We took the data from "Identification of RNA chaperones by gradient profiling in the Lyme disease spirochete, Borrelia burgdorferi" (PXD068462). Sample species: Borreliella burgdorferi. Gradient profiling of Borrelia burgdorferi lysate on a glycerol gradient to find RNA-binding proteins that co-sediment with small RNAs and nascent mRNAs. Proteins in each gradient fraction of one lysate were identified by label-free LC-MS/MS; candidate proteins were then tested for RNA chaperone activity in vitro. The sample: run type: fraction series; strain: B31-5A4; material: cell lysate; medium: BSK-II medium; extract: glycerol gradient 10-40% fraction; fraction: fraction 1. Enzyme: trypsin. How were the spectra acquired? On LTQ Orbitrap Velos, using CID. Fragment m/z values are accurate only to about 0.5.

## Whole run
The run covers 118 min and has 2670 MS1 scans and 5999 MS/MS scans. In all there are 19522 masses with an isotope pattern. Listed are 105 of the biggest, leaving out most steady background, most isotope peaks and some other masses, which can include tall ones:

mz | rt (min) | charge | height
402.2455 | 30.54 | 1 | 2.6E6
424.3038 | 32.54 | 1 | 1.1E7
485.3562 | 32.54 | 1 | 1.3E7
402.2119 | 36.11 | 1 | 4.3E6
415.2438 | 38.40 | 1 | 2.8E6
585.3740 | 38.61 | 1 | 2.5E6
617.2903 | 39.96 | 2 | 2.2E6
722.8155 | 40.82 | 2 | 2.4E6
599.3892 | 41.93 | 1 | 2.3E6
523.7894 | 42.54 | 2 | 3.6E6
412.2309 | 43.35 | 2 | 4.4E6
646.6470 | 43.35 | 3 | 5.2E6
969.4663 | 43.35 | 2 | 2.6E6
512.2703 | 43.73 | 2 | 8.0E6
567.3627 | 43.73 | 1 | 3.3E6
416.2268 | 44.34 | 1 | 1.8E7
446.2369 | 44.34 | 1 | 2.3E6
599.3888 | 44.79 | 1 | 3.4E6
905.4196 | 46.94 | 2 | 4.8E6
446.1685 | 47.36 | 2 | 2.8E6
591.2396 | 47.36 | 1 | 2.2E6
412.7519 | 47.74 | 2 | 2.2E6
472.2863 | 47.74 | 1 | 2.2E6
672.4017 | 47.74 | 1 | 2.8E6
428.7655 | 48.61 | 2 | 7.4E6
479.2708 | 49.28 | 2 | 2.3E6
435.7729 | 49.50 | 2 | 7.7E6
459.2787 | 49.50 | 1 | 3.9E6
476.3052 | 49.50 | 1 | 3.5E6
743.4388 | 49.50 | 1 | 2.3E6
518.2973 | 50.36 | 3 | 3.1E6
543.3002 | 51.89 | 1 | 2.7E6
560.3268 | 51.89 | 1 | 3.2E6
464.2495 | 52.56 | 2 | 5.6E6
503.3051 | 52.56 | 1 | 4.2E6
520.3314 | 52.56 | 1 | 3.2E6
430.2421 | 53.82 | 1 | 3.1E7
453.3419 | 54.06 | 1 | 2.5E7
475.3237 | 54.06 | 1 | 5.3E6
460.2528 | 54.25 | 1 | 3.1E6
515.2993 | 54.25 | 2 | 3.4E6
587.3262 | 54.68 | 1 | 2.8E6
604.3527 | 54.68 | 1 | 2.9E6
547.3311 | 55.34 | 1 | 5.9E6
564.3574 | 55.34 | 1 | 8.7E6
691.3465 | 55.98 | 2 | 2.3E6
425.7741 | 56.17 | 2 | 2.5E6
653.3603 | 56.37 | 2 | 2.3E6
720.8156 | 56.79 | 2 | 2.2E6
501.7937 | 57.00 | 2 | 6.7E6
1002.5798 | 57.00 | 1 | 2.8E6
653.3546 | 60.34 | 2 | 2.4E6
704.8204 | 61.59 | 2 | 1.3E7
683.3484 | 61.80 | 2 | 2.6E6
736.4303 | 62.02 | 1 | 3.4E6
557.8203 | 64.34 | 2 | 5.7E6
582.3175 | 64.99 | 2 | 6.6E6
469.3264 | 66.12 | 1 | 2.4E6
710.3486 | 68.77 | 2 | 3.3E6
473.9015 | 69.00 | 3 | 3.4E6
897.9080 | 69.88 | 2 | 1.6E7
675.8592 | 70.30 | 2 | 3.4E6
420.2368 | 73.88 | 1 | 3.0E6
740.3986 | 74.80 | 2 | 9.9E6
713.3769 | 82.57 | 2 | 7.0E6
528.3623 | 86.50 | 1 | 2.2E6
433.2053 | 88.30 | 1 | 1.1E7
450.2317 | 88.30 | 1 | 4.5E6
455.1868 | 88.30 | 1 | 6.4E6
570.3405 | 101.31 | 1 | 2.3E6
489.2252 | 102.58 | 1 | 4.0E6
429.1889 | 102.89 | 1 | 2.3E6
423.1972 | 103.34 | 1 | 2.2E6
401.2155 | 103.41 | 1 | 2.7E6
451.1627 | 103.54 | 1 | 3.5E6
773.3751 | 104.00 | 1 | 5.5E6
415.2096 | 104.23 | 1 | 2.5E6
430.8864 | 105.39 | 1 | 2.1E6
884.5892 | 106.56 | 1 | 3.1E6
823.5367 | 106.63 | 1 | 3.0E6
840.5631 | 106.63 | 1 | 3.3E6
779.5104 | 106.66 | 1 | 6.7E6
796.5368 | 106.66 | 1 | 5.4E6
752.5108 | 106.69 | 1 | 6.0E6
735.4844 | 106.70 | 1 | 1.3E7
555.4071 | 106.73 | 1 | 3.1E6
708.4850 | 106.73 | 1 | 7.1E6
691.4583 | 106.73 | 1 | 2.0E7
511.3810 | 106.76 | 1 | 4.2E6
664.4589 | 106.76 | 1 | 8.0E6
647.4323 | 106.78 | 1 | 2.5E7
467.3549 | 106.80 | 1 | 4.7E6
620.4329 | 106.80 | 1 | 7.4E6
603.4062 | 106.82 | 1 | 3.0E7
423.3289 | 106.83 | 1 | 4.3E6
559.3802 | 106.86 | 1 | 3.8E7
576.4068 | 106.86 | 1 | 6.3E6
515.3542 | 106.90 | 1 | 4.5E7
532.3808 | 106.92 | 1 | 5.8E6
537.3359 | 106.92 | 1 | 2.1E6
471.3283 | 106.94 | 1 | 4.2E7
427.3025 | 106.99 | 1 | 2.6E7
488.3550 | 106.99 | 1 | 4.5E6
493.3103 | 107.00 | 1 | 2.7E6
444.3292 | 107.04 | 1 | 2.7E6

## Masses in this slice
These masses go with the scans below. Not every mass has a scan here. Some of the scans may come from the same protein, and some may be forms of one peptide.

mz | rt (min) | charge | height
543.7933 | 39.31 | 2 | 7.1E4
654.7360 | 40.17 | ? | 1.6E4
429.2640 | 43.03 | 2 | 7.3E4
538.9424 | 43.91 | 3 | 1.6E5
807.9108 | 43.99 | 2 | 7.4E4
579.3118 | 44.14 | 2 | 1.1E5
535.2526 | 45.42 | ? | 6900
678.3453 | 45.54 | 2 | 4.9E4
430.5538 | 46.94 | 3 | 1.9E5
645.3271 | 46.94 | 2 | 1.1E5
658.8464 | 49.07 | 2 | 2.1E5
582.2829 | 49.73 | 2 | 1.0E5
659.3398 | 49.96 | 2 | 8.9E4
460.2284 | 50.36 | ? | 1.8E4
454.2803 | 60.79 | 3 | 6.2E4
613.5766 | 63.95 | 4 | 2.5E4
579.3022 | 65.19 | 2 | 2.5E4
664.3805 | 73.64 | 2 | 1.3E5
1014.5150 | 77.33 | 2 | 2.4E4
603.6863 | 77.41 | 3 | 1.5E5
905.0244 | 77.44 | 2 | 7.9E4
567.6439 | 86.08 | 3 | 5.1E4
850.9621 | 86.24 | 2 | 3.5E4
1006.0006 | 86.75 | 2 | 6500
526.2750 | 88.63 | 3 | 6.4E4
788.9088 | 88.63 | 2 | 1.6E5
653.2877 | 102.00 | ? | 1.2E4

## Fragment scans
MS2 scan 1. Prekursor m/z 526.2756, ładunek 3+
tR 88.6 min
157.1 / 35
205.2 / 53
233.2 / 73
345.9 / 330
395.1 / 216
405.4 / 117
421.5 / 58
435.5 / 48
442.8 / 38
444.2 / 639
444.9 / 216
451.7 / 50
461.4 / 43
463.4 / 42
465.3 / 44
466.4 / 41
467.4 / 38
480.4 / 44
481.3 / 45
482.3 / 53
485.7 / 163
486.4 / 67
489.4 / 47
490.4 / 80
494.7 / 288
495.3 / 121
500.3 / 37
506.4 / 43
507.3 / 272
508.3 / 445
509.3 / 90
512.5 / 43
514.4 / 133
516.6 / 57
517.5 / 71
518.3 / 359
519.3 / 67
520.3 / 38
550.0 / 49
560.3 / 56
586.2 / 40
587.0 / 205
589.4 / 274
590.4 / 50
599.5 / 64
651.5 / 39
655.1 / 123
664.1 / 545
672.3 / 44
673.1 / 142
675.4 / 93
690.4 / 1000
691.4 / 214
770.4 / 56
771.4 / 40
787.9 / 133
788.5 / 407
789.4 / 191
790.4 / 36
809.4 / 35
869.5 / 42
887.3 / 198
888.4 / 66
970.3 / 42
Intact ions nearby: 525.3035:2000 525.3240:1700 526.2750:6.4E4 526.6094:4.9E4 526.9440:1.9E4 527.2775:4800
Rank 1: TMEVVDLVTAIEEK
Estimated probability: 99%
Peak annotations: 205.2 = a(2), 233.2 = b(2), 345.9 = y(6)++, 395.1 = y(7)++ or b(7)++, 405.4 = y(3), 444.2 = b(8)++, 451.7 = y(8)++, 461.4 = b(4), 485.7 = b(9)-H2O++, 494.7 = b(9)++, 518.3 = y(4), 519.3 = y(4) isotope, 560.3 = b(5), 587.0 = b(11)++, 589.4 = y(5), 590.4 = y(5) isotope, 651.5 = b(12)++, 664.1 = y(12)-H2O++, 673.1 = y(12)++, 675.4 = b(6), 690.4 = y(6), 691.4 = y(6) isotope, 770.4 = b(7)-H2O, 788.5 = b(7), 869.5 = b(8)-H2O

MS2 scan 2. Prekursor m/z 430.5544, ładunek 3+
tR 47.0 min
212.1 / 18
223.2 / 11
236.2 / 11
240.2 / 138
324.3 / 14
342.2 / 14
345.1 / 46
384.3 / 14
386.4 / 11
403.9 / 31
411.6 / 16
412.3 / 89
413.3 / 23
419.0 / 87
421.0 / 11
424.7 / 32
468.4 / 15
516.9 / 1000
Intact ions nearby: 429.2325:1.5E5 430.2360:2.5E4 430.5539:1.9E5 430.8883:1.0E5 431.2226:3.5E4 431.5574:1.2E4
Rank 1: EQPENLFREK
Estimated probability: 85%
Peak annotations: 240.2 = b(2)-H2O, 345.1 = y(8)+++, 403.9 = y(6)++, 424.7 = precursor-H2O+++, 516.9 = y(8)++

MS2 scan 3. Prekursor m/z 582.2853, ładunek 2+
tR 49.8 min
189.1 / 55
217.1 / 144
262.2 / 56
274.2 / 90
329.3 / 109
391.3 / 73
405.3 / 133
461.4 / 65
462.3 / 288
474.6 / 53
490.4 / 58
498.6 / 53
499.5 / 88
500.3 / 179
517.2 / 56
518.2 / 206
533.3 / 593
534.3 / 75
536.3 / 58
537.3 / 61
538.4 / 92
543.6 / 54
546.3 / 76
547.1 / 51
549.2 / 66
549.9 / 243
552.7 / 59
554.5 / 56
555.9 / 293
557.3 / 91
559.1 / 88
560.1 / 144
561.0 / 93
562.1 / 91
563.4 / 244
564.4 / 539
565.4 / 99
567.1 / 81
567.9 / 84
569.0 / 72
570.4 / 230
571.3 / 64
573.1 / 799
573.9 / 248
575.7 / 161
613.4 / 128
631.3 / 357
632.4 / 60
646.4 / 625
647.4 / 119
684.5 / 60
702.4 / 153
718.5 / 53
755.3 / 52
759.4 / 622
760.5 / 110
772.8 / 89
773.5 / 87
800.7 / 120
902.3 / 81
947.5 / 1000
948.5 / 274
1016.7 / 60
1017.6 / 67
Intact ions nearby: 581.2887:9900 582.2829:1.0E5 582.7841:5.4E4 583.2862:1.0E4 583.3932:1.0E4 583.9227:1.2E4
Rank 1: SEGMLIAAEDK
Estimated probability: 99%
Peak annotations: 189.1 = a(2), 217.1 = b(2), 262.2 = y(2), 274.2 = b(3), 391.3 = y(3), 405.3 = b(4), 462.3 = y(4), 500.3 = b(5)-H2O, 518.2 = b(5), 533.3 = y(5), 534.3 = y(5) isotope, 573.1 = precursor-H2O++, 613.4 = b(6)-H2O, 631.3 = b(6), 632.4 = b(6) isotope, 646.4 = y(6), 647.4 = y(6) isotope, 702.4 = b(7), 755.3 = b(8)-H2O, 759.4 = y(7), 760.5 = y(7) isotope, 902.3 = b(9), 947.5 = y(9), 948.5 = y(9) isotope, 1017.6 = b(10)

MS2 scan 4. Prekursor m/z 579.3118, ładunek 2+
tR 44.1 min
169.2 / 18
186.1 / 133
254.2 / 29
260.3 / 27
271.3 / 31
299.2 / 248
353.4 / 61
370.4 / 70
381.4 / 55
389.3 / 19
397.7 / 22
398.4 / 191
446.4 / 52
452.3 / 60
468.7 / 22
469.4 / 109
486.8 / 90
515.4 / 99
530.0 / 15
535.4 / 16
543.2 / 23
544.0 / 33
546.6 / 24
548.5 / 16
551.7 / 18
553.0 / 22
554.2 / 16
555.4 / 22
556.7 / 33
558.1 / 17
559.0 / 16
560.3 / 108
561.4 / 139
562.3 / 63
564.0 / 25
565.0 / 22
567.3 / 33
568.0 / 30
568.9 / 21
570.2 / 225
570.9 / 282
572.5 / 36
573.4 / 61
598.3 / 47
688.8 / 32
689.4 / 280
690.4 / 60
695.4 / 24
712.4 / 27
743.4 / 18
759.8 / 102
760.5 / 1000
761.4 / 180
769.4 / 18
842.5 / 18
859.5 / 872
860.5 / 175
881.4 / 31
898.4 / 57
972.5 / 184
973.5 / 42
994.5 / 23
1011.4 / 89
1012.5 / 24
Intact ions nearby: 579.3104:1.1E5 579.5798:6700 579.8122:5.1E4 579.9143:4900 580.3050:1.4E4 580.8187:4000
Rank 1: ANIVAENGELK
Estimated probability: 99%
Peak annotations: 186.1 = b(2), 260.3 = y(2), 271.3 = a(3), 299.2 = b(3), 370.4 = a(4), 381.4 = b(4)-NH3, 389.3 = y(3), 398.4 = b(4), 446.4 = y(4), 452.3 = b(5)-NH3, 469.4 = b(5), 486.8 = y(9)++, 543.2 = y(5)-NH3, 544.0 = y(10)++, 560.3 = y(5), 570.2 = precursor-H2O++, 598.3 = b(6), 689.4 = y(6), 690.4 = y(6) isotope, 695.4 = b(7)-NH3, 712.4 = b(7), 760.5 = y(7), 761.4 = y(7) isotope, 769.4 = b(8), 859.5 = y(8), 860.5 = y(8) isotope, 881.4 = b(9)-NH3, 898.4 = b(9), 972.5 = y(9), 973.5 = y(9) isotope, 994.5 = b(10)-NH3, 1011.4 = b(10), 1012.5 = b(10) isotope

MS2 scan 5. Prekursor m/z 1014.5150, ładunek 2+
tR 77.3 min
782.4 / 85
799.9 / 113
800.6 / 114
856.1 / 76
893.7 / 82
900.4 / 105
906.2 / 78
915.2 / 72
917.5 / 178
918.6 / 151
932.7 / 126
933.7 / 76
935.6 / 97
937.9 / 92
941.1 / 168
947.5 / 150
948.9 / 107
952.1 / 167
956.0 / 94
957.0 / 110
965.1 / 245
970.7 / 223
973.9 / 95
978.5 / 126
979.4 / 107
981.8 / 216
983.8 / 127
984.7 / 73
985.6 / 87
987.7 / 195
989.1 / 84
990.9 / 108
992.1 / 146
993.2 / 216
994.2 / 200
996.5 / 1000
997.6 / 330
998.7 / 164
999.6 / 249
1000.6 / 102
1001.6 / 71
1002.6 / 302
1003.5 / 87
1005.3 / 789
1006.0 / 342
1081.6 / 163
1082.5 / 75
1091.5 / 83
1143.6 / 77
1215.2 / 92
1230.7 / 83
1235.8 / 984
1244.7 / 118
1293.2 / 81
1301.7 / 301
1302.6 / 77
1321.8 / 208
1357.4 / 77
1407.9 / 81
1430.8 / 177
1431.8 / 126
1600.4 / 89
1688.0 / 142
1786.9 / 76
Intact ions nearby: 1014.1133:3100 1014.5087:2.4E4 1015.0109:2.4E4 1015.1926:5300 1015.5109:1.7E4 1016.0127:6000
Rank 1: QIVSGLEGYYTEEELLGK
Estimated probability: 90%
Peak annotations: 918.6 = y(8), 947.5 = b(9), 1005.3 = precursor-H2O++, 1081.6 = y(9), 1082.5 = y(9) isotope, 1244.7 = y(10), 1301.7 = y(11), 1302.6 = y(11) isotope, 1430.8 = y(12), 1431.8 = y(12) isotope, 1688.0 = y(15), 1786.9 = y(16)

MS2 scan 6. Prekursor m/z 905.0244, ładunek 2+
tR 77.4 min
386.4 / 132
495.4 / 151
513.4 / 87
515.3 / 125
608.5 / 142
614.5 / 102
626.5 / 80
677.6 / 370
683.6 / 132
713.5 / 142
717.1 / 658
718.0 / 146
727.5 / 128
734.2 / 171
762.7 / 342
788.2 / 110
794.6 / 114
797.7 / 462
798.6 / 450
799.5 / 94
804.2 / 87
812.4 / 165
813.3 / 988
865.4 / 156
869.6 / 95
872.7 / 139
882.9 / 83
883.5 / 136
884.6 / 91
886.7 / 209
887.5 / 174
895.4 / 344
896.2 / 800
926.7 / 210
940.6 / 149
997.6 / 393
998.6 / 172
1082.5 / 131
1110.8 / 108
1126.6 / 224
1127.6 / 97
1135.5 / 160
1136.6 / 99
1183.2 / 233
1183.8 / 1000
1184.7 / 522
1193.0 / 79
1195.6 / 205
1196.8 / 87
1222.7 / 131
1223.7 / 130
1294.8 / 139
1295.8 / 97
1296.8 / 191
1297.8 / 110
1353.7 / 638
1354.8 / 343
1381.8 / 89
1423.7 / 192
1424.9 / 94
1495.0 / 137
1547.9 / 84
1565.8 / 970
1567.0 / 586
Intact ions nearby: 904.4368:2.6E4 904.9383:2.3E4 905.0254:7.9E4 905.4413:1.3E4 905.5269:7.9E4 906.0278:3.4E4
Rank 1: AITGLGLGEAKALVEAAPK
Estimated probability: 99%
Peak annotations: 386.4 = y(4), 495.4 = b(6)-H2O, 513.4 = b(6), 515.3 = y(5), 608.5 = b(7)-H2O, 614.5 = y(6), 626.5 = b(7), 677.6 = y(14)++, 683.6 = b(8), 727.5 = y(7), 734.2 = y(15)++, 762.7 = y(16)++, 812.4 = b(9), 813.3 = y(17)++, 865.4 = b(10)-H2O, 869.6 = y(18)++, 883.5 = b(10), 884.6 = b(10) isotope, 896.2 = precursor-H2O++, 926.7 = y(9), 997.6 = y(10), 998.6 = y(10) isotope, 1082.5 = b(12), 1126.6 = y(11), 1127.6 = y(11) isotope, 1183.8 = y(12), 1184.7 = y(12) isotope, 1195.6 = b(13), 1196.8 = b(13) isotope, 1294.8 = b(14), 1295.8 = b(14) isotope, 1296.8 = y(13), 1297.8 = y(13) isotope, 1353.7 = y(14), 1354.8 = y(14) isotope, 1423.7 = b(15), 1424.9 = b(15) isotope, 1495.0 = b(16), 1547.9 = b(17)-H2O, 1565.8 = b(17), 1567.0 = b(17) isotope

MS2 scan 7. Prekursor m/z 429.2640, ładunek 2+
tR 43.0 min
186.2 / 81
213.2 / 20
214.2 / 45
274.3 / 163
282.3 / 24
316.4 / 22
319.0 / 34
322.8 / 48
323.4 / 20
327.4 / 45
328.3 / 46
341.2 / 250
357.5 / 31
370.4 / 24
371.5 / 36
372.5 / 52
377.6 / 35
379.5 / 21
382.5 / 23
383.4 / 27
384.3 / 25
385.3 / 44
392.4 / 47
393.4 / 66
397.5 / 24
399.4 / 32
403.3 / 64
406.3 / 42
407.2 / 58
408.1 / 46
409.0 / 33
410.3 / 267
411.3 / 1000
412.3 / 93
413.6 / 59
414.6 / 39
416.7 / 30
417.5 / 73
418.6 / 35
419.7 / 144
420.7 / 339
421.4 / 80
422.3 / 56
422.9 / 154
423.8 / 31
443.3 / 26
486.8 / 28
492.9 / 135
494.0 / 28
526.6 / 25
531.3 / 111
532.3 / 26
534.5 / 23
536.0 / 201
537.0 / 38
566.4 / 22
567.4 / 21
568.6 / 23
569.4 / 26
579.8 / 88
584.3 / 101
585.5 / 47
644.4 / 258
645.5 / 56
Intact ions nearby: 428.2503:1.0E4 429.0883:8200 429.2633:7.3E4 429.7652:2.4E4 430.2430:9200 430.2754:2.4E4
Rank 1: NVIKEVR
Estimated probability: 95%
Peak annotations: 186.2 = a(2), 214.2 = b(2), 274.3 = y(2), 420.7 = precursor-H2O++, 531.3 = y(4), 532.3 = y(4) isotope, 566.4 = b(5)-H2O, 584.3 = b(5), 585.5 = b(5) isotope, 644.4 = y(5), 645.5 = y(5) isotope

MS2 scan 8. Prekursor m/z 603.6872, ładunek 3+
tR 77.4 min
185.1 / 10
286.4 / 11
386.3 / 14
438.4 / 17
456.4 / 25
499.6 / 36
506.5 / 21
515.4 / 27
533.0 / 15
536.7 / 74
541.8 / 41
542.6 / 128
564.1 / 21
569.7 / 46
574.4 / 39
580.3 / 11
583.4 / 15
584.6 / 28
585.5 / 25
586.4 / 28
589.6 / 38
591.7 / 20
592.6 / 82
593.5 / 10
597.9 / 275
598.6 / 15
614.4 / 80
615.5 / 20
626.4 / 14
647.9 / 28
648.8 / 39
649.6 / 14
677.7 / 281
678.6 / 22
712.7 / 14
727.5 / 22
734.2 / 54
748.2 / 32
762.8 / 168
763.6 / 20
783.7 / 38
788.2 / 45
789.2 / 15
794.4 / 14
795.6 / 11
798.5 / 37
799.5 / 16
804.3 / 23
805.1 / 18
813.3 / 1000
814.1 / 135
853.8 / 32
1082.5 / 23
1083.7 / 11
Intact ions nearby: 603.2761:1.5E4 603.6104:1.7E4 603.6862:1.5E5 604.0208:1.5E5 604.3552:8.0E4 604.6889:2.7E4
Same neutral mass as scan 6, at another charge and at about the same time. Shared peaks include that scan's b(12), y(5), y(6), y(7), y(14)++, y(15)++, y(16)++ and y(17)++.
Rank 1: AITGLGLGEAKALVEAAPK
Estimated probability: 99%
Peak annotations: 456.4 = b(5), 499.6 = y(10)++, 506.5 = b(11)++, 515.4 = y(5), 564.1 = y(11)++, 592.6 = y(12)++, 597.9 = precursor-H2O+++, 614.4 = y(6), 615.5 = y(6) isotope, 677.7 = y(14)++, 727.5 = y(7), 734.2 = y(15)++, 748.2 = b(16)++, 762.8 = y(16)++, 783.7 = b(17)++, 798.5 = y(8), 799.5 = y(8) isotope, 813.3 = y(17)++, 1082.5 = b(12), 1083.7 = b(12) isotope

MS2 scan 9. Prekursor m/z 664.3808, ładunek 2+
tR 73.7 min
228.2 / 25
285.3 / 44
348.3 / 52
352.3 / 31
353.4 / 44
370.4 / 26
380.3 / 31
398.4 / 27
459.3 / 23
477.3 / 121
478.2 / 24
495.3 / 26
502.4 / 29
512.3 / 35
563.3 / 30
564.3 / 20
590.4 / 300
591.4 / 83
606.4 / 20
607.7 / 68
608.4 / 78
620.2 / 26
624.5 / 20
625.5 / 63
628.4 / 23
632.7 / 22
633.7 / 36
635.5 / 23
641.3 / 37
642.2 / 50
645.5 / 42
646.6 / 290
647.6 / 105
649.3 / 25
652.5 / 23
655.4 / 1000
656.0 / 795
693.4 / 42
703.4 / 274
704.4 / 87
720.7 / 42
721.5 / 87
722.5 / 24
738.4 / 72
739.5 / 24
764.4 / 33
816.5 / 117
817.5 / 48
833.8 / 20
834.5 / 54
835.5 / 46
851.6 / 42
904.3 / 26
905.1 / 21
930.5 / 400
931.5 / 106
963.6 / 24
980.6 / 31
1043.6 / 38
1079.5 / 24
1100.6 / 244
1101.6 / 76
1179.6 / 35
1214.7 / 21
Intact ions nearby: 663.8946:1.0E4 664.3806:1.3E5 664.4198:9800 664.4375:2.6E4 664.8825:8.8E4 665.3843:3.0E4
Rank 1: INGINLILENSK
Estimated probability: 99%
Peak annotations: 228.2 = b(2), 285.3 = b(3), 348.3 = y(3), 352.3 = y(6)++, 370.4 = a(4), 380.3 = b(4)-H2O, 398.4 = b(4), 459.3 = y(4)-H2O, 477.3 = y(4), 478.2 = y(4) isotope, 495.3 = b(5)-NH3, 512.3 = b(5), 590.4 = y(5), 591.4 = y(5) isotope, 608.4 = b(6)-NH3, 625.5 = b(6), 655.4 = precursor-H2O++, 703.4 = y(6), 704.4 = y(6) isotope, 721.5 = b(7)-NH3, 722.5 = b(7)-NH3 isotope, 738.4 = b(7), 739.5 = b(7) isotope, 816.5 = y(7), 817.5 = y(7) isotope, 834.5 = b(8)-NH3, 851.6 = b(8), 930.5 = y(8), 931.5 = y(8) isotope, 963.6 = b(9)-NH3, 980.6 = b(9), 1043.6 = y(9), 1100.6 = y(10), 1101.6 = y(10) isotope, 1214.7 = y(11)

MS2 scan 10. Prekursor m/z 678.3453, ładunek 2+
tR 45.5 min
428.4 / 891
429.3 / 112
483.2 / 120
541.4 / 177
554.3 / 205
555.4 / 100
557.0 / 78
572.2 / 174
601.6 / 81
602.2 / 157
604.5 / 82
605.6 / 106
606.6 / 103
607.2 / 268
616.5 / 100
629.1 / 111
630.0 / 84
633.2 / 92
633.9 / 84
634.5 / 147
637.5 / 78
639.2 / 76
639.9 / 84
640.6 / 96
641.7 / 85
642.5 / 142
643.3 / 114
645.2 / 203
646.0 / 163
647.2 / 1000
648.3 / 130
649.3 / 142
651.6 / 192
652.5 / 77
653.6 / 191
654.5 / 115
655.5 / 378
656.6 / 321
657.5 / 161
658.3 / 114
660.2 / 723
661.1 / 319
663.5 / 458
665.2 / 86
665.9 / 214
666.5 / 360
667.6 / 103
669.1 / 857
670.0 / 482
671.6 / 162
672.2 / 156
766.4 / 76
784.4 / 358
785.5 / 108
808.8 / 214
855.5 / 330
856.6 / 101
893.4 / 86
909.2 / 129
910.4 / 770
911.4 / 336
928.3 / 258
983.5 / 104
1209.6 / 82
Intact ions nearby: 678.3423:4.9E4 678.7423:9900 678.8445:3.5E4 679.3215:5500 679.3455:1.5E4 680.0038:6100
Rank 1: ENEQAENLPIAK
Estimated probability: 99%
Peak annotations: 428.4 = y(4), 429.3 = y(4) isotope, 483.2 = b(4)-H2O, 541.4 = y(5), 554.3 = b(5)-H2O, 555.4 = b(5)-H2O isotope, 557.0 = y(10)++, 572.2 = b(5), 637.5 = y(6)-H2O, 655.5 = y(6), 669.1 = precursor-H2O++, 766.4 = y(7)-H2O, 784.4 = y(7), 785.5 = y(7) isotope, 855.5 = y(8), 856.6 = y(8) isotope, 910.4 = b(8)-H2O, 911.4 = b(8)-H2O isotope, 983.5 = y(9), 1209.6 = b(11)

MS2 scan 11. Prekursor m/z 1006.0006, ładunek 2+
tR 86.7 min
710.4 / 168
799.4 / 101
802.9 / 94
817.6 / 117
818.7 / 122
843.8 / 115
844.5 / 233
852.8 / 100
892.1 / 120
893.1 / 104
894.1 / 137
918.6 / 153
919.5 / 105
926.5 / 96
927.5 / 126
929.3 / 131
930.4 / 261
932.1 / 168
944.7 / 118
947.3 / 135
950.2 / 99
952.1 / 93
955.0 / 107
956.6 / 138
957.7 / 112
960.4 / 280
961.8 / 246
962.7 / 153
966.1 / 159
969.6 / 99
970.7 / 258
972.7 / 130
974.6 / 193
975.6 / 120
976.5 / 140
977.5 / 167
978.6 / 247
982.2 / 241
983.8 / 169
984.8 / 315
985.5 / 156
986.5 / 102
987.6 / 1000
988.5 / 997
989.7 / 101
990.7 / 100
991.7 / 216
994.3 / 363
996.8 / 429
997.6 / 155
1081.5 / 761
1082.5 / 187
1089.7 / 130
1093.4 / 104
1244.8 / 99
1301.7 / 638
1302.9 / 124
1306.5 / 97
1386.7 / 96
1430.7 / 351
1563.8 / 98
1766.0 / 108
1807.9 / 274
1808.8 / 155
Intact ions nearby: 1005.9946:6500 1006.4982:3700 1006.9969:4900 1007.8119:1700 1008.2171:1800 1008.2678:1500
Against scan 5, the neutral mass is about 17.03 Da lighter. Shared peaks include scan 5's y(8), y(9), y(10), y(11) and y(12). Moved by the same mass: scan 5's b(9) to 930.4.
Rank 1: (-17.03)-QIVSGLEGYYTEEELLGK
Estimated probability: 99%
Peak annotations: 710.4 = b(7), 817.6 = y(7), 844.5 = y(15)++, 894.1 = y(16)++, 918.6 = y(8), 919.5 = y(8) isotope, 930.4 = b(9), 996.8 = precursor-H2O++, 1081.5 = y(9), 1082.5 = y(9) isotope, 1093.4 = b(10), 1244.8 = y(10), 1301.7 = y(11), 1430.7 = y(12), 1807.9 = b(16), 1808.8 = b(16) isotope

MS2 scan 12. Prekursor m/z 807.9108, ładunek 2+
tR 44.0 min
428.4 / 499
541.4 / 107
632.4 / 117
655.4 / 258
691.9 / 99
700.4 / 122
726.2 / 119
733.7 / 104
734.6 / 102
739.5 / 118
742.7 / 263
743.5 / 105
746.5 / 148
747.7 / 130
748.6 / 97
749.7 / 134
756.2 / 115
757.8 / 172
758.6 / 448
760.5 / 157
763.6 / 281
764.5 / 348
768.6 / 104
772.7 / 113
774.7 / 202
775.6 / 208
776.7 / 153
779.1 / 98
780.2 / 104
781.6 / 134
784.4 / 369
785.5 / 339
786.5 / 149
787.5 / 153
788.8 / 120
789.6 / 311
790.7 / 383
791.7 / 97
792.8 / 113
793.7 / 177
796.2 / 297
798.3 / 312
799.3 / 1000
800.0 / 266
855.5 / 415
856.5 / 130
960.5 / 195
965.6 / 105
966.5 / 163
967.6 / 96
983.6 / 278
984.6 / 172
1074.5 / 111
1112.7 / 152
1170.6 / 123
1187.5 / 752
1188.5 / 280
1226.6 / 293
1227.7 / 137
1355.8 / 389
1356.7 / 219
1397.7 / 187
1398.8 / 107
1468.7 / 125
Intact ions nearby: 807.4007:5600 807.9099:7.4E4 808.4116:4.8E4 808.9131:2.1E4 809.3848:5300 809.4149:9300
Against scan 10, the neutral mass is about 259.13 Da heavier. Recurring here: scan 10's y(4), y(5), y(6), y(7), y(8) and y(9). Moved by the same mass: that scan's b(11) to 1468.7 (b(13) here).
Rank 1: MKENEQAENLPIAK
Estimated probability: 99%
Peak annotations: 428.4 = y(4), 541.4 = y(5), 632.4 = b(5), 655.4 = y(6), 742.7 = y(13)++, 760.5 = b(6), 784.4 = y(7), 799.3 = precursor-H2O++, 855.5 = y(8), 856.5 = y(8) isotope, 960.5 = b(8), 965.6 = y(9)-H2O, 966.5 = y(9)-NH3, 967.6 = y(9)-NH3 isotope, 983.6 = y(9), 984.6 = y(9) isotope, 1074.5 = b(9), 1112.7 = y(10), 1170.6 = b(10)-NH3, 1187.5 = b(10), 1188.5 = b(10) isotope, 1226.6 = y(11), 1227.7 = y(11) isotope, 1355.8 = y(12), 1356.7 = y(12) isotope, 1397.7 = b(12), 1398.8 = b(12) isotope, 1468.7 = b(13)

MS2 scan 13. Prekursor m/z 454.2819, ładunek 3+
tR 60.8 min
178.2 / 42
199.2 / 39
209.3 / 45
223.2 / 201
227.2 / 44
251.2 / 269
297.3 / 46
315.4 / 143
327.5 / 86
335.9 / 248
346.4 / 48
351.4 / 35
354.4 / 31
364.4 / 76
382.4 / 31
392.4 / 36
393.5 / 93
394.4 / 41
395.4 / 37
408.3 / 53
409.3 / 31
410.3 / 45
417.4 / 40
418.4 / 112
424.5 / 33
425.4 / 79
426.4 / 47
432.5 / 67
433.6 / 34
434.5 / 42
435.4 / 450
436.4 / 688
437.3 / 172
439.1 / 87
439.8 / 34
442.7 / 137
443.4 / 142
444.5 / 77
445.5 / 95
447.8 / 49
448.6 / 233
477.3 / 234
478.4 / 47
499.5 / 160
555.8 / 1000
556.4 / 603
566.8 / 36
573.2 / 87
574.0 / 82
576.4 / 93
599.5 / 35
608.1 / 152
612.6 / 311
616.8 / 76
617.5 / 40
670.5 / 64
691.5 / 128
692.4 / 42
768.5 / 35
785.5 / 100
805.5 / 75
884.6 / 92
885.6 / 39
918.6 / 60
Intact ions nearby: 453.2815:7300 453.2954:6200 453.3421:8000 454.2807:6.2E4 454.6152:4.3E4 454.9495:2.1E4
Rank 1: HIIIVDNLKPAK
Estimated probability: 99%
Peak annotations: 223.2 = a(2), 251.2 = b(2), 315.4 = y(3), 335.9 = y(6)++, 364.4 = b(3), 393.5 = y(7)++, 442.7 = y(8)++, 443.4 = y(4), 448.6 = precursor-H2O+++, 477.3 = b(4), 478.4 = b(4) isotope, 499.5 = y(9)++, 555.8 = y(10)++, 556.4 = y(5), 576.4 = b(5), 608.1 = b(11)++, 612.6 = y(11)++, 670.5 = y(6), 691.5 = b(6), 692.4 = b(6) isotope, 768.5 = y(7)-NH3, 785.5 = y(7), 805.5 = b(7), 884.6 = y(8), 885.6 = y(8) isotope, 918.6 = b(8)

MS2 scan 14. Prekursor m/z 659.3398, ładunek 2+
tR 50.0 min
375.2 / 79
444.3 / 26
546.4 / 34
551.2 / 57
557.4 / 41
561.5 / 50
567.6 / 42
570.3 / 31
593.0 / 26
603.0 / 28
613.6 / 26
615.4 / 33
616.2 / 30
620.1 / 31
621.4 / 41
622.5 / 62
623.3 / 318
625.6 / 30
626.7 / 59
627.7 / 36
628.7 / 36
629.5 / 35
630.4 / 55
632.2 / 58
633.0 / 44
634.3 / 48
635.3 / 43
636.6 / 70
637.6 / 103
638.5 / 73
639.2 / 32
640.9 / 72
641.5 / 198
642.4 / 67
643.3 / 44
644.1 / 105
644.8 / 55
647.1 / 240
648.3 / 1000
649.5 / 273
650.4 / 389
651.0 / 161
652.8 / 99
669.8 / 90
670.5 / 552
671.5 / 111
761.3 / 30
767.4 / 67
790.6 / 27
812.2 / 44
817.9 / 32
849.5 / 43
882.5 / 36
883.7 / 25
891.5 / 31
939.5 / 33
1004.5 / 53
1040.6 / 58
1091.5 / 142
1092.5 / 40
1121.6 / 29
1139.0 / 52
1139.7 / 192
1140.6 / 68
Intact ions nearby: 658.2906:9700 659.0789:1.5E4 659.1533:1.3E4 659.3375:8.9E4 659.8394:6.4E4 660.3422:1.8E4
Rank 1: ILSKDIPN(+0.98)GTVC(+57.02)
Estimated probability: 98%
Peak annotations: 551.2 = y(5), 557.4 = b(5), 648.3 = y(6), 650.4 = precursor-H2O++, 670.5 = b(6), 671.5 = b(6) isotope, 767.4 = b(7), 882.5 = b(8), 883.7 = b(8) isotope, 939.5 = b(9), 1004.5 = y(9), 1040.6 = b(10), 1091.5 = y(10), 1092.5 = y(10) isotope, 1121.6 = b(11)-H2O, 1139.7 = b(11), 1140.6 = b(11) isotope

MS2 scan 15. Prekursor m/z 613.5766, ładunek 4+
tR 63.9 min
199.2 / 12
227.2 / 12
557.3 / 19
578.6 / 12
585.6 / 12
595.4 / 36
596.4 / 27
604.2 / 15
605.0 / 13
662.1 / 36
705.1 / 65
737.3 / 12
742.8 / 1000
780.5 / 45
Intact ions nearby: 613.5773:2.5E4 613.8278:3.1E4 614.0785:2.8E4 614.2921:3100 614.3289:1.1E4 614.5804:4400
Rank 1: IILENDQNKDLAC(+57.02)PPKIDINK
Estimated probability: 75%
Peak annotations: 227.2 = b(2), 662.1 = y(17)+++, 705.1 = y(18)+++, 742.8 = y(19)+++, 780.5 = y(20)+++

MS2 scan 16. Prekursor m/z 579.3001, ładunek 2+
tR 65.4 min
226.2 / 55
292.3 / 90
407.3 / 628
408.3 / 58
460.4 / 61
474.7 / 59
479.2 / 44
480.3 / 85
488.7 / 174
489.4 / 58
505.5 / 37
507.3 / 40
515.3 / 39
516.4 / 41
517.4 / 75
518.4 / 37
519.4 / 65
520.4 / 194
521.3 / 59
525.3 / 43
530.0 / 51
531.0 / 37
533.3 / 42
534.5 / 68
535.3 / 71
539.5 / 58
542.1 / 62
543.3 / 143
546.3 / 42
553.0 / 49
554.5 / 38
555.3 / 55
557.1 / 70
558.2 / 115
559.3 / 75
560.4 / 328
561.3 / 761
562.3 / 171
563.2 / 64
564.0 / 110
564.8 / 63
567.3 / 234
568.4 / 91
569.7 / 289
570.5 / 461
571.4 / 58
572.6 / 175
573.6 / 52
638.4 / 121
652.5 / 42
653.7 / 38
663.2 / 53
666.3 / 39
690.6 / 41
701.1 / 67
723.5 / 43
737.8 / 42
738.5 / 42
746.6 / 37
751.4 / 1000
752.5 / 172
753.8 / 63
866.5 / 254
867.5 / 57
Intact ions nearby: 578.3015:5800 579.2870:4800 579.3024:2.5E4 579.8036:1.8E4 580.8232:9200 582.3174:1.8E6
Rank 1: YQKFALPQY
Estimated probability: 98%
Peak annotations: 292.3 = b(2), 407.3 = y(3), 408.3 = y(3) isotope, 520.4 = y(4), 521.3 = y(4) isotope, 567.3 = b(4), 568.4 = b(4) isotope, 570.5 = precursor-H2O++, 638.4 = b(5), 738.5 = y(6), 751.4 = b(6), 752.5 = b(6) isotope, 866.5 = y(7), 867.5 = y(7) isotope

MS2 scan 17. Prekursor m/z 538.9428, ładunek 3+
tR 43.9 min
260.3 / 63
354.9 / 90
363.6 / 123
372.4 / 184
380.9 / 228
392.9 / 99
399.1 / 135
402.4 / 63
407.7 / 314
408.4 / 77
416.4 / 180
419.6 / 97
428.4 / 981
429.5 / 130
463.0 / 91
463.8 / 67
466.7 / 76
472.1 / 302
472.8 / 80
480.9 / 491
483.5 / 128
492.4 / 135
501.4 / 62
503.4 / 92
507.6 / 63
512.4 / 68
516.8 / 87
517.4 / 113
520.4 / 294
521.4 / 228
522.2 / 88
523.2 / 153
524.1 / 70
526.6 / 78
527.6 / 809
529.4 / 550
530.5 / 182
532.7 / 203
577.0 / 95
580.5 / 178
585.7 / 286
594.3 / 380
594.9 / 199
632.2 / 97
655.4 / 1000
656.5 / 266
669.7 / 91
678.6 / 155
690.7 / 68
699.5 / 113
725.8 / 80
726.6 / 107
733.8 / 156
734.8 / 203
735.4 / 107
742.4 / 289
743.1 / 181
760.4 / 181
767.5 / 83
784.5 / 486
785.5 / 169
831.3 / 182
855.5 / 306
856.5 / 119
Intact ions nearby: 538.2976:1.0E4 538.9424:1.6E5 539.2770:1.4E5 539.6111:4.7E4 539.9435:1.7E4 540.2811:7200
The same neutral mass as scan 12, in a different charge state and at about the same time. Shared peaks include that scan's b(5), b(6), y(6), y(7) and y(8).
Rank 1: MKENEQAENLPIAK
Estimated probability: 99%
Peak annotations: 260.3 = b(2), 380.9 = b(6)++, 392.9 = y(7)++, 416.4 = b(7)++, 428.4 = y(8)++ or y(4), 480.9 = b(8)++, 492.4 = y(9)++, 594.3 = b(10)++, 632.2 = b(5), 655.4 = y(6), 656.5 = y(6) isotope, 678.6 = y(12)++, 699.5 = b(12)++, 742.4 = y(13)++ or b(6)-H2O, 760.4 = b(6), 784.5 = y(7), 785.5 = y(7) isotope, 831.3 = b(7), 855.5 = y(8), 856.5 = y(8) isotope

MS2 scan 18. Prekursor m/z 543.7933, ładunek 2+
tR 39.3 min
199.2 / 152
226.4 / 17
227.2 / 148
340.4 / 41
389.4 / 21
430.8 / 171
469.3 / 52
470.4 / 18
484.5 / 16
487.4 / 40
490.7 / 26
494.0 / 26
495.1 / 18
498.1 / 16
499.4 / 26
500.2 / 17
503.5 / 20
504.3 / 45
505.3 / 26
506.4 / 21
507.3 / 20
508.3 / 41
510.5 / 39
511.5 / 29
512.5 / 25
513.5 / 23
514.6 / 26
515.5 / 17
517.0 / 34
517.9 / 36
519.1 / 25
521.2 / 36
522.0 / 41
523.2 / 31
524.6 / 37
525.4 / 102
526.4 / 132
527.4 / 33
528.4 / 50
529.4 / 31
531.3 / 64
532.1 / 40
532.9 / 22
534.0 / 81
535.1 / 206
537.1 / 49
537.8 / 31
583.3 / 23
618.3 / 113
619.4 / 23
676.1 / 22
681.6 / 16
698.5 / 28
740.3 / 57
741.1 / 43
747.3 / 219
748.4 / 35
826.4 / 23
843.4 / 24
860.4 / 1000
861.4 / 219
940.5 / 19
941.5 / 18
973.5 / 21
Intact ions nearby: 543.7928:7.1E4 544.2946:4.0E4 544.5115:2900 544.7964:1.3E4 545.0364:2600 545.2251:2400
Rank 1: IILENDQNK
Estimated probability: 99%
Peak annotations: 199.2 = a(2), 227.2 = b(2), 340.4 = b(3), 389.4 = y(3), 430.8 = y(7)++, 469.3 = b(4), 470.4 = b(4) isotope, 504.3 = y(4), 535.1 = precursor-H2O++, 583.3 = b(5), 618.3 = y(5), 619.4 = y(5) isotope, 698.5 = b(6), 747.3 = y(6), 748.4 = y(6) isotope, 826.4 = b(7), 843.4 = y(7)-NH3, 860.4 = y(7), 861.4 = y(7) isotope, 940.5 = b(8), 973.5 = y(8)

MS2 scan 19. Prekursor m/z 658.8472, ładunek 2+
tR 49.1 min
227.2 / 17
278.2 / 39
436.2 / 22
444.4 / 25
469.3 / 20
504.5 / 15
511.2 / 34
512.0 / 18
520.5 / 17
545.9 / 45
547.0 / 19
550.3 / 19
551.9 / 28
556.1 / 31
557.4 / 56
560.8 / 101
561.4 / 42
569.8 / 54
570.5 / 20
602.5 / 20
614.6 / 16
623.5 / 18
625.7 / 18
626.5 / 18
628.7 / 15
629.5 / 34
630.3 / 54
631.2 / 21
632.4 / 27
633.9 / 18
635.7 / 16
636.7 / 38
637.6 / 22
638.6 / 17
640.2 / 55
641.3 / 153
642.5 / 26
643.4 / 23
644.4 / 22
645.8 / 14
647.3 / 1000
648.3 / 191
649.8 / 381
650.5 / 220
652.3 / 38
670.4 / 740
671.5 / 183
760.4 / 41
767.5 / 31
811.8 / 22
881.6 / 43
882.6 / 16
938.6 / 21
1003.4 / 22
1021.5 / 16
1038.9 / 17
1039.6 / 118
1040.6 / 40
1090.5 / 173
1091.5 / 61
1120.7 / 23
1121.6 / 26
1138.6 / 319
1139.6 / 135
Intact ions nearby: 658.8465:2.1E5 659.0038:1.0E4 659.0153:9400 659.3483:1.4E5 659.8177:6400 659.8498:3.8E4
Against scan 14, this peptide measures about 0.99 Da lighter. Recurring here: that scan's b(5), b(6) and b(7).
Rank 1: ILSKDIPNGTVC(+57.02)
Estimated probability: 99%
Peak annotations: 227.2 = b(2), 278.2 = y(2), 436.2 = y(4), 545.9 = y(10)++, 550.3 = y(5), 557.4 = b(5), 602.5 = y(11)++, 630.3 = y(6)-NH3, 631.2 = y(6)-NH3 isotope, 647.3 = y(6), 648.3 = y(6) isotope, 649.8 = precursor-H2O++, 652.3 = b(6)-H2O, 670.4 = b(6), 671.5 = b(6) isotope, 760.4 = y(7), 767.5 = b(7), 881.6 = b(8), 882.6 = b(8) isotope, 938.6 = b(9), 1003.4 = y(9), 1039.6 = b(10), 1040.6 = b(10) isotope, 1090.5 = y(10), 1091.5 = y(10) isotope, 1120.7 = b(11)-H2O, 1121.6 = b(11)-NH3, 1138.6 = b(11), 1139.6 = b(11) isotope

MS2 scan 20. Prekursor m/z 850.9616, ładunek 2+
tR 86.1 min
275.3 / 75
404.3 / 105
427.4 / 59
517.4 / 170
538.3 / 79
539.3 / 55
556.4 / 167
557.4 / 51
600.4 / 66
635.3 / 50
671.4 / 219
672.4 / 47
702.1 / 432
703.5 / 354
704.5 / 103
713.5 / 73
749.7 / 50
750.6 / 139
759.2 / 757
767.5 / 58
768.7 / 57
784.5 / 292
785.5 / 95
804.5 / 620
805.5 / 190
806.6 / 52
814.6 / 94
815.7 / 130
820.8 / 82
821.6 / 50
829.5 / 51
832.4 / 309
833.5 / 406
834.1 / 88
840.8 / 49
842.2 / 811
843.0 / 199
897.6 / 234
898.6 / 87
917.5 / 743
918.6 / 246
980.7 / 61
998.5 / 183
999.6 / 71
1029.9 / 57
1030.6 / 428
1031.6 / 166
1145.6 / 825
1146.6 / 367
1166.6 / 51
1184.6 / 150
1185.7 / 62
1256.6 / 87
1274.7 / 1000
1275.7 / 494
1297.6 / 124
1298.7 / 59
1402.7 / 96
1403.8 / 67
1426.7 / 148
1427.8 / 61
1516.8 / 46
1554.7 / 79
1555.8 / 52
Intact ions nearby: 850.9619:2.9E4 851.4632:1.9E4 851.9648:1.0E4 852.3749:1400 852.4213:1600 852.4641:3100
Rank 1: ALNKEDILTWLEGAK
Estimated probability: 99%
Peak annotations: 275.3 = y(3), 404.3 = y(4), 427.4 = b(4), 517.4 = y(5), 538.3 = b(5)-H2O, 556.4 = b(5), 557.4 = b(5) isotope, 671.4 = b(6), 672.4 = b(6) isotope, 702.1 = y(12)++, 703.5 = y(6), 704.5 = y(6) isotope, 759.2 = y(13)++, 767.5 = b(7)-NH3, 784.5 = b(7), 785.5 = b(7) isotope, 804.5 = y(7), 805.5 = y(7) isotope, 815.7 = y(14)++, 842.2 = precursor-H2O++, 897.6 = b(8), 898.6 = b(8) isotope, 917.5 = y(8), 918.6 = y(8) isotope, 980.7 = b(9)-H2O, 998.5 = b(9), 999.6 = b(9) isotope, 1030.6 = y(9), 1031.6 = y(9) isotope, 1145.6 = y(10), 1146.6 = y(10) isotope, 1166.6 = b(10)-H2O, 1184.6 = b(10), 1185.7 = b(10) isotope, 1256.6 = y(11)-H2O, 1274.7 = y(11), 1275.7 = y(11) isotope, 1297.6 = b(11), 1298.7 = b(11) isotope, 1402.7 = y(12), 1403.8 = y(12) isotope, 1426.7 = b(12), 1427.8 = b(12) isotope, 1516.8 = y(13)

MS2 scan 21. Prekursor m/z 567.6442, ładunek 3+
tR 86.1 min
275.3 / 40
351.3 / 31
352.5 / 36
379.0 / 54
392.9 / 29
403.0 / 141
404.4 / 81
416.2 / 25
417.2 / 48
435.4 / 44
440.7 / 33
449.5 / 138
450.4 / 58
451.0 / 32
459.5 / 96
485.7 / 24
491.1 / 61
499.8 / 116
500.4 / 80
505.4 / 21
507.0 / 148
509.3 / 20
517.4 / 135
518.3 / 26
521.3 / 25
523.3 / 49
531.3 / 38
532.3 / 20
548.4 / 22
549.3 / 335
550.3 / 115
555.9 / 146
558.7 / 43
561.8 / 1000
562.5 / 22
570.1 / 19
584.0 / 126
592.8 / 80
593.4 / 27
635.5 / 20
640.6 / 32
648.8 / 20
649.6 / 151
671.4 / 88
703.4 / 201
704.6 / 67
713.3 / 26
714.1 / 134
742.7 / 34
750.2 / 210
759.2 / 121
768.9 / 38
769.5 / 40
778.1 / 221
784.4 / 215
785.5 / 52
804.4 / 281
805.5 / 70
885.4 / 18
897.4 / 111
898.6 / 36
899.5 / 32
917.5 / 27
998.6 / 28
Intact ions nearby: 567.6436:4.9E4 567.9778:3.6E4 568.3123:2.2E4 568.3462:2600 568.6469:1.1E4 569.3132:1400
The same neutral mass as scan 20, at another charge and at about the same time. Recurring here: that scan's b(9), y(3), y(4), y(5), y(6), y(7), y(8) and y(13)++.
Rank 1: ALNKEDILTWLEGAK
Estimated probability: 99%
Peak annotations: 275.3 = y(3), 403.0 = y(7)++, 404.4 = y(4), 449.5 = b(8)++, 459.5 = y(8)++, 499.8 = b(9)++, 507.0 = y(9)-H2O++, 517.4 = y(5), 518.3 = y(5) isotope, 561.8 = precursor-H2O+++, 584.0 = b(10)-H2O++, 649.6 = b(11)++, 671.4 = b(6), 703.4 = y(6), 714.1 = b(12)++, 759.2 = y(13)++, 778.1 = b(14)++, 784.4 = b(7), 785.5 = b(7) isotope, 804.4 = y(7), 805.5 = y(7) isotope, 897.4 = b(8), 898.6 = b(8) isotope, 917.5 = y(8), 998.6 = b(9)

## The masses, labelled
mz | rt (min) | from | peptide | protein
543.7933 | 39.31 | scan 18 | IILENDQNK | metG
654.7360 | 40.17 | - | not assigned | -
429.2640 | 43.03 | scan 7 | NVIKEVR | rplL
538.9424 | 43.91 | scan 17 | MKENEQAENLPIAK | metG
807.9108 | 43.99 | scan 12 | MKENEQAENLPIAK | metG
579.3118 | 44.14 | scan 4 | ANIVAENGELK | metG
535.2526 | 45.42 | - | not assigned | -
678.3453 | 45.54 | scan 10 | ENEQAENLPIAK | metG
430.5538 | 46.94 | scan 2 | EQPENLFREK | metG
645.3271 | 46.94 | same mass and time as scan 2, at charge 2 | EQPENLFREK | metG
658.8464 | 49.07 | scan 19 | ILSKDIPNGTVC(+57.02) | metG
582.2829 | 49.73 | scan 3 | SEGMLIAAEDK | metG
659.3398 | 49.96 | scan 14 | ILSKDIPN(+0.98)GTVC(+57.02) | metG
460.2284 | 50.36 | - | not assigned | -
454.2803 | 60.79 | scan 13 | HIIIVDNLKPAK | metG
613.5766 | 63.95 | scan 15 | IILENDQNKDLAC(+57.02)PPKIDINK (uncertain) | metG, if the peptide is right
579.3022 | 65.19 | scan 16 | YQKFALPQY | CSN1S2 of Bos taurus, a contaminant
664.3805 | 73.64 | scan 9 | INGINLILENSK | metG
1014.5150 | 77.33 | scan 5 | QIVSGLEGYYTEEELLGK | metG
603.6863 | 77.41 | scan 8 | AITGLGLGEAKALVEAAPK | rplL
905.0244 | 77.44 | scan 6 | AITGLGLGEAKALVEAAPK | rplL
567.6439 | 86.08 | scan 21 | ALNKEDILTWLEGAK | rplL
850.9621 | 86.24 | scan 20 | ALNKEDILTWLEGAK | rplL
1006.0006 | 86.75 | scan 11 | (-17.03)-QIVSGLEGYYTEEELLGK | metG
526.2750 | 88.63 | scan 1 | TMEVVDLVTAIEEK | rplL
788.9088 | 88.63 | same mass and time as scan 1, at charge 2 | TMEVVDLVTAIEEK | rplL
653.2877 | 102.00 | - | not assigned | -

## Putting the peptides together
- Scans 1, 6, 7, 8, 20 and 21: 4 peptides of Large ribosomal subunit protein bL12 (rplL, O51351). These scans cover residues 2-30 and 71-96 of its 124 residues.
- Scans 2, 3, 4, 5, 9, 10, 11, 12, 13, 14, 17, 18 and 19: 10 peptides of Methionine--tRNA ligase (metG, Q44951). These scans cover residues 550-573, 607-636, 642-652, 674-682, 698-720 and 723-734 of its 734 residues. Scan 15 may belong here too.